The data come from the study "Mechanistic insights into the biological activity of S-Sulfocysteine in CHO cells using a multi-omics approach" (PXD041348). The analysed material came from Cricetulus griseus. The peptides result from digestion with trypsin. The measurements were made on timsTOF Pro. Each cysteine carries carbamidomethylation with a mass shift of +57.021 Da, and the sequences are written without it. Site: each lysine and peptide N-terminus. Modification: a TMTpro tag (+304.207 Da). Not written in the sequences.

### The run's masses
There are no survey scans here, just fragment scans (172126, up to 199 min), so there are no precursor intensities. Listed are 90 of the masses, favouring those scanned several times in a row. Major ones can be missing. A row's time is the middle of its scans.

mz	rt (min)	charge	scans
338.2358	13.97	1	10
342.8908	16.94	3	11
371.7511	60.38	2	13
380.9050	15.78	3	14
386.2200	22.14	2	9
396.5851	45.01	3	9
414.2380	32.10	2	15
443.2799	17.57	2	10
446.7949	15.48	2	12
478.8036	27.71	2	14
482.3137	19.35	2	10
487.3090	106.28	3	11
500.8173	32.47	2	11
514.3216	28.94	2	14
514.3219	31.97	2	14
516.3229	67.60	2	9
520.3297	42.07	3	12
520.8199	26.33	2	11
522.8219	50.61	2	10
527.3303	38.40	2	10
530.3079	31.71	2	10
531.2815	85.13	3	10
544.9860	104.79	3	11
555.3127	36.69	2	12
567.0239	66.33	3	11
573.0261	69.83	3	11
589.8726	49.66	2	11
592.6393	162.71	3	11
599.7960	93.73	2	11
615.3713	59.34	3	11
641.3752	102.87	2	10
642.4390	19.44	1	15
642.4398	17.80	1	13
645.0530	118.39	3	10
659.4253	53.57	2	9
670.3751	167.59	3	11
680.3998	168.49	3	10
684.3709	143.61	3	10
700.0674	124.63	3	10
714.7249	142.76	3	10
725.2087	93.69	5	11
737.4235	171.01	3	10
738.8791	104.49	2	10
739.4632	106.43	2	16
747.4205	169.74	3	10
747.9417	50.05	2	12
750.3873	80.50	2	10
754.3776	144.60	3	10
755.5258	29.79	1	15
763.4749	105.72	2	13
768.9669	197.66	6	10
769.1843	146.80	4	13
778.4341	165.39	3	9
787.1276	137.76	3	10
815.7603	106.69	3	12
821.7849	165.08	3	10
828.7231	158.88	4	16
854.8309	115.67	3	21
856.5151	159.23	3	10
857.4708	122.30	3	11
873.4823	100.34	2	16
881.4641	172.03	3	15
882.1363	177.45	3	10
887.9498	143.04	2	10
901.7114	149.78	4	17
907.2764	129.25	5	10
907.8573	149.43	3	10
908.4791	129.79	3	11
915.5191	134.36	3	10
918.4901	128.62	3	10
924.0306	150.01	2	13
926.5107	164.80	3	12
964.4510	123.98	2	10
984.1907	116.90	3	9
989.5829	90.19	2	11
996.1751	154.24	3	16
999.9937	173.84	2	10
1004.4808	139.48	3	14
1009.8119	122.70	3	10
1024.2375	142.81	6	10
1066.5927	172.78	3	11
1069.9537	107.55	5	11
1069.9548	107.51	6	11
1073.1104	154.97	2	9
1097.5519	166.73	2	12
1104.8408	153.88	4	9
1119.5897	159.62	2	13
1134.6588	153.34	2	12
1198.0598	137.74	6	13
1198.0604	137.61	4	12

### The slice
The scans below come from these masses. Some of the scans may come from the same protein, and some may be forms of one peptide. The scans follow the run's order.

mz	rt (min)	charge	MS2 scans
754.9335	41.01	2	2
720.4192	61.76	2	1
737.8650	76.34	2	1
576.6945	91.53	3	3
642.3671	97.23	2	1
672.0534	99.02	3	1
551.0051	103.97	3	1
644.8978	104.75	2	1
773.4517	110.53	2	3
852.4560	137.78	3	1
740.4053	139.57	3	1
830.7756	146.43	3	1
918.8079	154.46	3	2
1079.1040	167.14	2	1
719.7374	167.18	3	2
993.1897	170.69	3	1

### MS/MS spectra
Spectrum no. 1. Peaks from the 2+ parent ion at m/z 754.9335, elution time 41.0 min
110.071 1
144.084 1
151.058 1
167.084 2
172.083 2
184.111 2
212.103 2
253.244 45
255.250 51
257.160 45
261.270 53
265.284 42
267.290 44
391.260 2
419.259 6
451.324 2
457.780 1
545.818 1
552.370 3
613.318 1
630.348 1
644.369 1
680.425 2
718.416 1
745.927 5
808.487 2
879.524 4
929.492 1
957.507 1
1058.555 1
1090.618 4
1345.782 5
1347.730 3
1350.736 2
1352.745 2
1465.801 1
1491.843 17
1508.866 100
Peaks accounted for: a1 (391.260), b1 (419.259), y1 (451.324), y7++ (545.818), y2 (552.370), b3-NH3 (613.318), b3 (630.348), y3 (680.425), p-H2O++ (745.927), y4 (808.487), y5 (879.524), b6 (957.507), b7 (1058.555), y7 (1090.618), p (1508.866)
Suggested sequence: NPNAQQTK - strong, 90%

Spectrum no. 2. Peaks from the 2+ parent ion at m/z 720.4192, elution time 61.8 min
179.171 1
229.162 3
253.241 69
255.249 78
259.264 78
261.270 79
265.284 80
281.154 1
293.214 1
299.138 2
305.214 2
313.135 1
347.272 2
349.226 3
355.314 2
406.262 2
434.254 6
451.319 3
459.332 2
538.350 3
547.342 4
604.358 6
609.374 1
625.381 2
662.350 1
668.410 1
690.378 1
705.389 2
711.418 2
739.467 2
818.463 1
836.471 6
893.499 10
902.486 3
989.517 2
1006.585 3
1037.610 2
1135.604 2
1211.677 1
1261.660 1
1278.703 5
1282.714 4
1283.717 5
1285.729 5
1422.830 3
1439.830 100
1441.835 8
Peaks accounted for: whole tag (305.214), a1 (406.262), b1 (434.254), y1 (451.319), y2 (538.350), b2 (547.342), b3 (604.358), y3 (625.381), p-H2O++ (711.418), y5-H2O (818.463), y5 (836.471), y6 (893.499), b6 (902.486), b7 (989.517), y7 (1006.585), p (1439.830)
Suggested sequence: ELGPNSSK - strong, 90%

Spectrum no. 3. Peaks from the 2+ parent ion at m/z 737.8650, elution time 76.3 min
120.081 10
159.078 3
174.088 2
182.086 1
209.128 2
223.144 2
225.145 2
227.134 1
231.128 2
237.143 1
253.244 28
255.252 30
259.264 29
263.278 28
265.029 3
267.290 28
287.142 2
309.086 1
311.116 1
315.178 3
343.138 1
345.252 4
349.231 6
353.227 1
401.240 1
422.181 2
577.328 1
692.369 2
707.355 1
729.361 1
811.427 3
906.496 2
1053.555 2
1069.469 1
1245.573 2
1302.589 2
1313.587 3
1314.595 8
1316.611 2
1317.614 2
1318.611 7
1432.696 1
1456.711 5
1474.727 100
Peaks accounted for: immonium F (120.081), y3 (422.181), b3 (577.328), p-NH3++ (729.361), b5 (811.427), b6-H2O (906.496), b7 (1053.555), y9 (1069.469), p (1474.727)
Suggested sequence: TNGFSLESCR - strong, 90%

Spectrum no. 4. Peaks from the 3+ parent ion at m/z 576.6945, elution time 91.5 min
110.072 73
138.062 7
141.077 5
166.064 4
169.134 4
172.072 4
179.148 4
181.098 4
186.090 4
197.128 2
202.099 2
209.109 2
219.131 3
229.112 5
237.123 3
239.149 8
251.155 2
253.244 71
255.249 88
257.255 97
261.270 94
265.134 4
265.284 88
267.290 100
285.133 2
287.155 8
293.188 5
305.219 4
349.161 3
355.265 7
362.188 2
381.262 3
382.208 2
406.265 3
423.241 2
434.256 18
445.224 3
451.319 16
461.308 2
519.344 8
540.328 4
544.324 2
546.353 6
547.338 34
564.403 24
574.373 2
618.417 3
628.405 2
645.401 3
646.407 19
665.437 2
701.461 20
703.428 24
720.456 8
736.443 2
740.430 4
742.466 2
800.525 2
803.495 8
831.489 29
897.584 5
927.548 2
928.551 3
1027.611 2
Peaks accounted for: immonium H (110.072), internal VGQP (382.208), a1 (406.265), b1 (434.256), y1 (451.319), a2 (519.344), b2 (547.338), y2 (564.403), a3 (618.417), b3-H2O (628.405), b3 (646.407), y3 (701.461), b4 (703.428), y4 (800.525), a5 (803.495), b5 (831.489), y5 (897.584), b6 (928.551), b7 (1027.611)
Suggested sequence: ELVGQPVHLK - very strong, 99%

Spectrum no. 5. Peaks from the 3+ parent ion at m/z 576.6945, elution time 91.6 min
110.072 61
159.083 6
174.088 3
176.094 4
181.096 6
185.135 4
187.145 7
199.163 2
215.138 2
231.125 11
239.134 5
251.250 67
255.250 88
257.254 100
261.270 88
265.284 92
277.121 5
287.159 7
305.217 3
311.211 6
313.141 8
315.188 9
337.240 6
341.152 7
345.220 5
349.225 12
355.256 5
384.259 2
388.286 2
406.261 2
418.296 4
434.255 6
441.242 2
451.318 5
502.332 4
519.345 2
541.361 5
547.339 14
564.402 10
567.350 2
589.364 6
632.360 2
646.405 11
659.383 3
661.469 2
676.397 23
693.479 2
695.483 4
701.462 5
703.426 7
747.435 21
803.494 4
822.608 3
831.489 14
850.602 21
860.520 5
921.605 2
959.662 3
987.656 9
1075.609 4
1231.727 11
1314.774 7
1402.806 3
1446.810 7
The same precursor as scan 4 and at about the same time. The peaks in common include scan 4's b1, b2, b3, b4, b5, y1, y2 and y3.
Peaks accounted for: immonium H (110.072), a1 (406.261), b1 (434.255), y1 (451.318), a2 (519.345), b2 (547.339), y2 (564.402), b3 (646.405), y3 (701.462), b4 (703.426), a5 (803.494), b5 (831.489)
Suggested sequence: ELVGQPVHLK - very strong, 99%
Probable second peptide in the scan: LKHEDTNLASSTLLR/4 at m/z 577.34, with y4 (502.332), y5 (589.364), y6 (676.397), y7 (747.435), b2 (850.602), y8 (860.520), b3 (987.656), y10 (1075.609), b5 (1231.727), b7 (1446.810)

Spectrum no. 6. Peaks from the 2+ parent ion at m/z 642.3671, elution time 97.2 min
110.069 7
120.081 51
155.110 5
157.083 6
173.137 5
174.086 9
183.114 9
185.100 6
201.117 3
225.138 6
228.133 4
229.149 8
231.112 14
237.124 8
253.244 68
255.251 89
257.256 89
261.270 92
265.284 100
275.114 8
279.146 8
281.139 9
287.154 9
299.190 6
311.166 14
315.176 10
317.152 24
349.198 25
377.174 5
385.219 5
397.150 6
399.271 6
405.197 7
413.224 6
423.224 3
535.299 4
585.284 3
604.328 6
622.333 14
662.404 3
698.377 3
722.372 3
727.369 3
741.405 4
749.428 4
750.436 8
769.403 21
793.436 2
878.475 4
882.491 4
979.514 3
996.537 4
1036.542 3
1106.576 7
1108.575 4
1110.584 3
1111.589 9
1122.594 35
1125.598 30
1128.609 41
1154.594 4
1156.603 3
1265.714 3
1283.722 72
Peaks accounted for: immonium F (120.081), y3-NH3 (385.219), b2 (535.299), b3-H2O (604.328), b3 (622.333), y5 (662.404), a4 (741.405), y6 (749.428), b4 (769.403), y7 (878.475), b5 (882.491), b6-NH3 (979.514), b6 (996.537), p (1283.722)
Suggested sequence: TESFINLR - strong, 90%

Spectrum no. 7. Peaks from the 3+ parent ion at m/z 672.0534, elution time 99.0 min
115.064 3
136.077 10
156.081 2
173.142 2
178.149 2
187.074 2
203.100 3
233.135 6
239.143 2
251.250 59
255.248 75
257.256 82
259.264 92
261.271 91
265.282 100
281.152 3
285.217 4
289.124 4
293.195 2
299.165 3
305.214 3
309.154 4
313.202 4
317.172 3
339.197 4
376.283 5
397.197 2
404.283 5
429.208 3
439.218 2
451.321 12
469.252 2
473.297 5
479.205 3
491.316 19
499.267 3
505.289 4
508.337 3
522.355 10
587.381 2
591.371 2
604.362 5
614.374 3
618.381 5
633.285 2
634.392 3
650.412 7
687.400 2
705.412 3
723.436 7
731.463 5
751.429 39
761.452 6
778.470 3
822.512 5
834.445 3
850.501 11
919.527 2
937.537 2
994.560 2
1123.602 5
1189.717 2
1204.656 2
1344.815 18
Peaks accounted for: immonium Y (136.077), whole tag (305.214), a1 (376.283), b1 (404.283), y1 (451.321), b2-H2O (473.297), b2 (491.316), y2 (522.355), y3 (650.412), a4 (723.436), b4 (751.429), y4-NH3 (761.452), y4 (778.470), b5 (850.501), b6-H2O (919.527), b6 (937.537), b7 (994.560), b8 (1123.602)
Suggested sequence: VSPYVSGEIQQAK - very strong, 99%

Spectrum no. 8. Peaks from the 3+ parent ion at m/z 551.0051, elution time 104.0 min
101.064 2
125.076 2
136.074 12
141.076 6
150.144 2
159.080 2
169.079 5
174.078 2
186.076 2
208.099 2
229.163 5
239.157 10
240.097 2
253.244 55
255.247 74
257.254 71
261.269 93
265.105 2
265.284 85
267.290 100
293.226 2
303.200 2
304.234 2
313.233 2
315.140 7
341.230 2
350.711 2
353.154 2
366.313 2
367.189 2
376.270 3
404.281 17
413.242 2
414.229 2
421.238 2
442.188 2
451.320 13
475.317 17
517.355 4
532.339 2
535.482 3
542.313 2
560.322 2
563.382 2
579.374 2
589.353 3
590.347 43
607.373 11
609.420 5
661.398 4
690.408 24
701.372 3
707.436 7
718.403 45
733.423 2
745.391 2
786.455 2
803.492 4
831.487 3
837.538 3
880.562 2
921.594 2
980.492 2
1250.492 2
Peaks accounted for: b1 (404.281), y1 (451.320), b2 (475.317), y2 (579.374), b3 (590.347), y3-NH3 (690.408), b4-NH3 (701.372), y3 (707.436), b4 (718.403), y4-NH3 (803.492), b5 (831.487)
Suggested sequence: VADQLLQQK - very strong, 99%

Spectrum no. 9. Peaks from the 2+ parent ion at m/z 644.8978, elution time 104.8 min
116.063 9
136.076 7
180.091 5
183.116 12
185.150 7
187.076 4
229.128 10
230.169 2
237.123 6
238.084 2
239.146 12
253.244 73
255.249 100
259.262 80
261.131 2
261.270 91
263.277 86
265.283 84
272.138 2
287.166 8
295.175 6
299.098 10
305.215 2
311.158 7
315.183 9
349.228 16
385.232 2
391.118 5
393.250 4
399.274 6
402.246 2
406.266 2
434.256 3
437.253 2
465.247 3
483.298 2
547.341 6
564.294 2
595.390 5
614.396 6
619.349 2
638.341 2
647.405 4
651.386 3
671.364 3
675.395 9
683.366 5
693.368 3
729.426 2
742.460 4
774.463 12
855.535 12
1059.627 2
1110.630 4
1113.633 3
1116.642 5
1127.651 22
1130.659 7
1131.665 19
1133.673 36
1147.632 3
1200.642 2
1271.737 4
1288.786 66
Peaks accounted for: y2-NH3 (272.138), whole tag (305.215), y3 (402.246), a1 (406.266), b1 (434.256), b2 (547.341), y5 (614.396), a3 (647.405), b3 (675.395), y6 (742.460), b4 (774.463), y7 (855.535), p (1288.786)
Suggested sequence: ELQVILNR - strong, 90%

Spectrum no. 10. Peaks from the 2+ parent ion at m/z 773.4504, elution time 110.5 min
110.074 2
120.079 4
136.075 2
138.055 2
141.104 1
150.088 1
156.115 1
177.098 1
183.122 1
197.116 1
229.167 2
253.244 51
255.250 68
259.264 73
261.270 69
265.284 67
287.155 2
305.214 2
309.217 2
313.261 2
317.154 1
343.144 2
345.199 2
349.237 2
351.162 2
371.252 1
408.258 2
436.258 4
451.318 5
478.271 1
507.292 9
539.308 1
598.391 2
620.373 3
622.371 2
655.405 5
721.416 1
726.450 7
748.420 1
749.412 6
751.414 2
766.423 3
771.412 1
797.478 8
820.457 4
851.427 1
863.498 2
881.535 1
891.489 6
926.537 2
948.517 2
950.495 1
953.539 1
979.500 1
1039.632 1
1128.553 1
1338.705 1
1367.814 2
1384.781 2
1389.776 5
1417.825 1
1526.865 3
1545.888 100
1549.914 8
Peaks accounted for: immonium F (120.079), whole tag (305.214), a1 (408.258), b1 (436.258), y1 (451.318), b2 (507.292), y2 (598.391), b3 (620.373), y3 (655.405), y4 (726.450), b4 (749.412), y5 (797.478), b5 (820.457), a6 (863.498), b6 (891.489), y6 (926.537), b7 (948.517), p (1545.888)
Suggested sequence: MAIEAAGFK - strong, 90%

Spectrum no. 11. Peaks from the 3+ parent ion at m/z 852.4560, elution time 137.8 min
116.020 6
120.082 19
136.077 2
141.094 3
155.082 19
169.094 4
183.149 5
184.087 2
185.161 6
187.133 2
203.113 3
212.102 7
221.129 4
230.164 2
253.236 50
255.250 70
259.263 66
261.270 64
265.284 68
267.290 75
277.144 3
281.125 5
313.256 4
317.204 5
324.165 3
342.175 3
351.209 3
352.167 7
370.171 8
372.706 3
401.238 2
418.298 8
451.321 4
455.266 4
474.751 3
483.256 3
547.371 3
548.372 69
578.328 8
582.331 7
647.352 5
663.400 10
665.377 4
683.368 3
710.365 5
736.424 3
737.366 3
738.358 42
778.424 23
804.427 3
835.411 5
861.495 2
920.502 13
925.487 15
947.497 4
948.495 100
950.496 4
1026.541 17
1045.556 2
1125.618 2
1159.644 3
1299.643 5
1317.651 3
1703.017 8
Peaks accounted for: immonium F (120.082), internal PGG (212.102), internal PGGSA (370.171), b1 (418.298), y1 (451.321), internal PGGSAI (483.256), y2 (548.372), b2 (578.328), y3 (663.400), a3 (710.365), b3 (738.358), y4 (778.424), y13++ (804.427), b4 (835.411), a5 (920.502), y5 (925.487), b5 (948.495), y6 (1026.541), b6 (1045.556), y7 (1125.618), b10-H2O (1299.643), b10 (1317.651)
Suggested sequence: ICCPLPGGSAIVTFDDPK - very strong, 99%

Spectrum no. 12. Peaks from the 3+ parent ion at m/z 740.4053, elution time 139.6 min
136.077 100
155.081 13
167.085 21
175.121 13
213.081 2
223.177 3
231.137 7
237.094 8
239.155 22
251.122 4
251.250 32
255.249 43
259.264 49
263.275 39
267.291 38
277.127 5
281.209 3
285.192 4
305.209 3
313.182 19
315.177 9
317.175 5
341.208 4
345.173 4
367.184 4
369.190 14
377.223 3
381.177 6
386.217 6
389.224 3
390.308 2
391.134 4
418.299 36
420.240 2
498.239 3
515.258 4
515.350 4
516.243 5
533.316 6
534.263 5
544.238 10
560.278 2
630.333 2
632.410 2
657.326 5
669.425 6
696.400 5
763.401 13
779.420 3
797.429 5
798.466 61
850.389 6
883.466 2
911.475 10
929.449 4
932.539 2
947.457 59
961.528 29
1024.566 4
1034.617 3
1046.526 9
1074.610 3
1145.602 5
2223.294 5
Peaks accounted for: immonium Y (136.077), internal PG (155.081), y1 (175.121), y3-NH3 (369.190), internal PPGE (381.177), y3 (386.217), a1 (390.308), b1 (418.299), y4 (515.258), b2 (515.350), internal PPGEY (544.238), internal PPGEYI (657.326), b4 (669.425), b5 (798.466), y8-H2O (929.449), y8 (947.457), b6 (961.528), y9 (1046.526), b7 (1074.610), y10 (1145.602)
Suggested sequence: LPPGEYIVVPSTFEPNR - very strong, 99%

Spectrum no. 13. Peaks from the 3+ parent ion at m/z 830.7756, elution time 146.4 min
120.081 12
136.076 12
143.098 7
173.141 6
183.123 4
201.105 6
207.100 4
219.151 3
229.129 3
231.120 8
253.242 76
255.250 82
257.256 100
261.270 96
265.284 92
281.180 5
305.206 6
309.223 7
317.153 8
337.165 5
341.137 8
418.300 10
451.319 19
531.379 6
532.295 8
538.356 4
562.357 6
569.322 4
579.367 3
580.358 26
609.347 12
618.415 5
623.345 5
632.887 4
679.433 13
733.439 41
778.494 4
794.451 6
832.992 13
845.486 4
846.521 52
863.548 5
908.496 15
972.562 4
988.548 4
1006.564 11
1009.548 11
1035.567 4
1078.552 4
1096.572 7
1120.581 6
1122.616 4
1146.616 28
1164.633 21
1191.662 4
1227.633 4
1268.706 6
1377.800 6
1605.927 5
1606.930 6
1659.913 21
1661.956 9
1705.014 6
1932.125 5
Peaks accounted for: b1 (418.300), y1 (451.319), b2 (531.379), y2-H2O (562.357), y2 (580.358), b3 (618.415), y3 (679.433), b4 (733.439), y4 (794.451), b5 (846.521), y5 (908.496), b6-H2O (988.548), b6 (1006.564), y6 (1009.548), y7-H2O (1078.552), y7 (1096.572), b8-H2O (1146.616), b8 (1164.633), y8 (1227.633)
Suggested sequence: LLSDLCGTVMSTNDVEK - very strong, 99%

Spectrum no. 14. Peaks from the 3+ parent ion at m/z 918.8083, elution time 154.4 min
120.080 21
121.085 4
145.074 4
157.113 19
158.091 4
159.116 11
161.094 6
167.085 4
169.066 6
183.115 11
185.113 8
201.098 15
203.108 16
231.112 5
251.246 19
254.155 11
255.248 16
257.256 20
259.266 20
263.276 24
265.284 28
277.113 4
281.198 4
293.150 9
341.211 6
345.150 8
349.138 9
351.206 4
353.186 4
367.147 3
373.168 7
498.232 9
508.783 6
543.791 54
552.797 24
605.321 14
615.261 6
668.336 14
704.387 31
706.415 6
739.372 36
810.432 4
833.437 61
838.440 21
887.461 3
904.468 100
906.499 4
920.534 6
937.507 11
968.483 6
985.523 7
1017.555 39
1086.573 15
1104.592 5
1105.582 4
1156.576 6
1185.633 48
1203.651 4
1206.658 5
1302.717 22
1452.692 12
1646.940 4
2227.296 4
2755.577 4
Peaks accounted for: immonium F (120.080), immonium F M+1 (121.085), y4-H2O (349.138), y4 (367.147), internal PSGQQ (498.232), b4 (605.321), y6 (615.261), b5 (704.387), b6 (833.437), b7 (904.468), b8 (1017.555), b9-H2O (1086.573), b9 (1104.592), b10-H2O (1185.633), b10 (1203.651), b11 (1302.717), y15 (1452.692)
Suggested sequence: GGGEVEALSVVPSGQQGLAVFTSSSS - strong, 90%

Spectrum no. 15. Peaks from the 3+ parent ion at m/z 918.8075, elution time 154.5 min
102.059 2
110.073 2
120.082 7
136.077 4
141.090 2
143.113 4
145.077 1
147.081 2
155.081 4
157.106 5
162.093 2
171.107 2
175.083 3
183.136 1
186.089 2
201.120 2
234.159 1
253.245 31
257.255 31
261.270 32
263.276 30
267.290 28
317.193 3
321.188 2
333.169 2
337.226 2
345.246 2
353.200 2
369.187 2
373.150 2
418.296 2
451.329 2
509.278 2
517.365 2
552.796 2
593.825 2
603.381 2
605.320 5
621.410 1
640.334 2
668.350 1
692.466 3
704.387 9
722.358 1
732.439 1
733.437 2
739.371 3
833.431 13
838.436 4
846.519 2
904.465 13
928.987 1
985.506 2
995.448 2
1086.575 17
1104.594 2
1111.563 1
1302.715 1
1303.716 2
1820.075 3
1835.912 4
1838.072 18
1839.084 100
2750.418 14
The same precursor as scan 14 and at about the same time. Shared peaks include that scan's b4, b5, b6, b7, b9 and b11.
Peaks accounted for: immonium F (120.082), b4 (605.320), b5 (704.387), b6 (833.431), b7 (904.465), b9-H2O (1086.575), b9 (1104.594), b11 (1302.715), b11 M+1 (1303.716)
Suggested sequence: GGGEVEALSVVPSGQQGLAVFTSSSS - weak, 60%; else anything else - weak, 40%

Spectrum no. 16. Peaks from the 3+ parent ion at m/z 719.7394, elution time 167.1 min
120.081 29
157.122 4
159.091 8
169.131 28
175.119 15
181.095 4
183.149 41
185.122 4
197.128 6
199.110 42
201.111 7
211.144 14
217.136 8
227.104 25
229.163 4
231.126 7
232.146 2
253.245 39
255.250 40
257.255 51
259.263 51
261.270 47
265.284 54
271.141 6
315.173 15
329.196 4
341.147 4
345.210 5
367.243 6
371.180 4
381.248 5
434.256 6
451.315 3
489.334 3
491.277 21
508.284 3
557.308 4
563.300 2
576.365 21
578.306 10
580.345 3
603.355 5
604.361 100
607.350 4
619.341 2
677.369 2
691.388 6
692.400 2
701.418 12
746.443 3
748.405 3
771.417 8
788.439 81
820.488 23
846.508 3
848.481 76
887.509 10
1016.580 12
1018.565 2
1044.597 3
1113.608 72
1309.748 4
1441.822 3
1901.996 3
Peaks accounted for: immonium F (120.081), y1 (175.119), internal IP-CO (183.149), internal PV (197.128), internal IP (211.144), internal PE (227.104), internal VPLA (381.248), b1 (434.256), b2 (491.277), y10++ (557.308), a3 (576.365), y5 (578.306), b3 (604.361), internal PVPEVP (619.341), y6 (691.388), b4 (701.418), y7-NH3 (771.417), y7 (788.439), a5 (820.488), b5 (848.481), y8 (887.509), b7 (1044.597), y10 (1113.608)
Suggested sequence: EGIPFPVPEVPLAFQGR - very strong, 99%

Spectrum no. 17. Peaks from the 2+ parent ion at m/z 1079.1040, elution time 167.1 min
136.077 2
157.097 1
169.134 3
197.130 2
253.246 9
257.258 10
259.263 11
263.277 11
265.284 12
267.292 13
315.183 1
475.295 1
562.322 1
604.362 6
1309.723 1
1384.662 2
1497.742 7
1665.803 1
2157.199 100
Peaks accounted for: b3 (604.362), y12 (1309.723), p (2157.199)
Suggested sequence: EGIPFPVPEVPLAFQGR - weak, 60%; else anything else - weak, 40%

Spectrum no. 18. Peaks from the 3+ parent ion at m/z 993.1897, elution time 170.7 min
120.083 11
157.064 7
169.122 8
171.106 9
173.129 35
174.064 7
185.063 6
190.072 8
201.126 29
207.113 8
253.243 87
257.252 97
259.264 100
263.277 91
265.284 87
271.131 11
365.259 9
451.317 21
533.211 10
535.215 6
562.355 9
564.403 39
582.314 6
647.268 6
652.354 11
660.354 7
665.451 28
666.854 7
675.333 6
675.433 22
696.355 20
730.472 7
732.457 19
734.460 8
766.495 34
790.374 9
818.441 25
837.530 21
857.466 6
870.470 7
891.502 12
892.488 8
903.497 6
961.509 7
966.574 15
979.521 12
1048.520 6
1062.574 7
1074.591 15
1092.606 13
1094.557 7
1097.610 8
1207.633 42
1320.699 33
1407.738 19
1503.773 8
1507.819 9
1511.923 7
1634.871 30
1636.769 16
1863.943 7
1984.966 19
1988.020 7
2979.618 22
Peaks accounted for: y1 (451.317), b3 (562.355), y2 (564.403), y3 (665.451), b4 (675.433), b5 (732.457), y4 (766.495), y5 (837.530), b6 (892.488), b7-H2O (961.509), y6 (966.574), b7 (979.521), b8-H2O (1074.591), b8 (1092.606), y7 (1097.610), b9 (1207.633), b10 (1320.699), b11 (1407.738), b12-H2O (1503.773), b13 (1634.871), b15-NH3 (1863.943)
Suggested sequence: GSLLGCSIDISNIMDMEATTLK - very strong, 99%

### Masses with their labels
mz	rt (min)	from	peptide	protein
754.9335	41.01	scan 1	NPNAQQTK	Hltf
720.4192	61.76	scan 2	ELGPNSSK	Calpain-1 catalytic subunit (G3ILW1)
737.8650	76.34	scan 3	TNGFSLESCR	Calpain-1 catalytic subunit (G3ILW1)
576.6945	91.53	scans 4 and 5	ELVGQPVHLK	Calpain-1 catalytic subunit (G3ILW1)
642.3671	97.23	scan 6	TESFINLR	Calpain-1 catalytic subunit (G3ILW1)
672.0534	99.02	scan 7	VSPYVSGEIQQAK	Putative interferon-induced protein like protein (A0A061I0D8)
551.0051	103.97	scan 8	VADQLLQQK	Putative interferon-induced protein like protein (A0A061I0D8)
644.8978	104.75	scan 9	ELQVILNR	Calpain-1 catalytic subunit (G3ILW1)
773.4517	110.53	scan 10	MAIEAAGFK	Calpain-1 catalytic subunit (G3ILW1)
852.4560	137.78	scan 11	ICCPLPGGSAIVTFDDPK	Putative interferon-induced protein like protein (A0A061I0D8)
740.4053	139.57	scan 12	LPPGEYIVVPSTFEPNR	Calpain-1 catalytic subunit (G3ILW1)
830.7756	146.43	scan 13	LLSDLCGTVMSTNDVEK	Pdcd4
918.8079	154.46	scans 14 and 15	GGGEVEALSVVPSGQQGLAVFTSSSS	Putative interferon-induced protein like protein (A0A061I0D8)
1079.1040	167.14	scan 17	EGIPFPVPEVPLAFQGR (uncertain)	a variant or close relative of Putative interferon-induced protein like protein (A0A061I0D8), if the peptide is right
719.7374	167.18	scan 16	EGIPFPVPEVPLAFQGR	a variant or close relative of Putative interferon-induced protein like protein (A0A061I0D8)
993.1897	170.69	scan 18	GSLLGCSIDISNIMDMEATTLK	Calpain-1 catalytic subunit (G3ILW1)

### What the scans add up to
- Scans 2, 3, 4, 5, 6, 9, 10, 12 and 18: 8 peptides of Calpain-1 catalytic subunit (I79_024883, G3ILW1). These scans cover residues 72-79, 245-266, 451-460, 473-480, 488-504, 564-571, 581-590 and 641-649 of its 740 residues.
- Scans 7, 8, 11, 14 and 16: 5 peptides of Putative interferon-induced protein like protein (H671_7g18688, A0A061I0D8) or of its close relatives. Scans 15 and 17 may belong here too.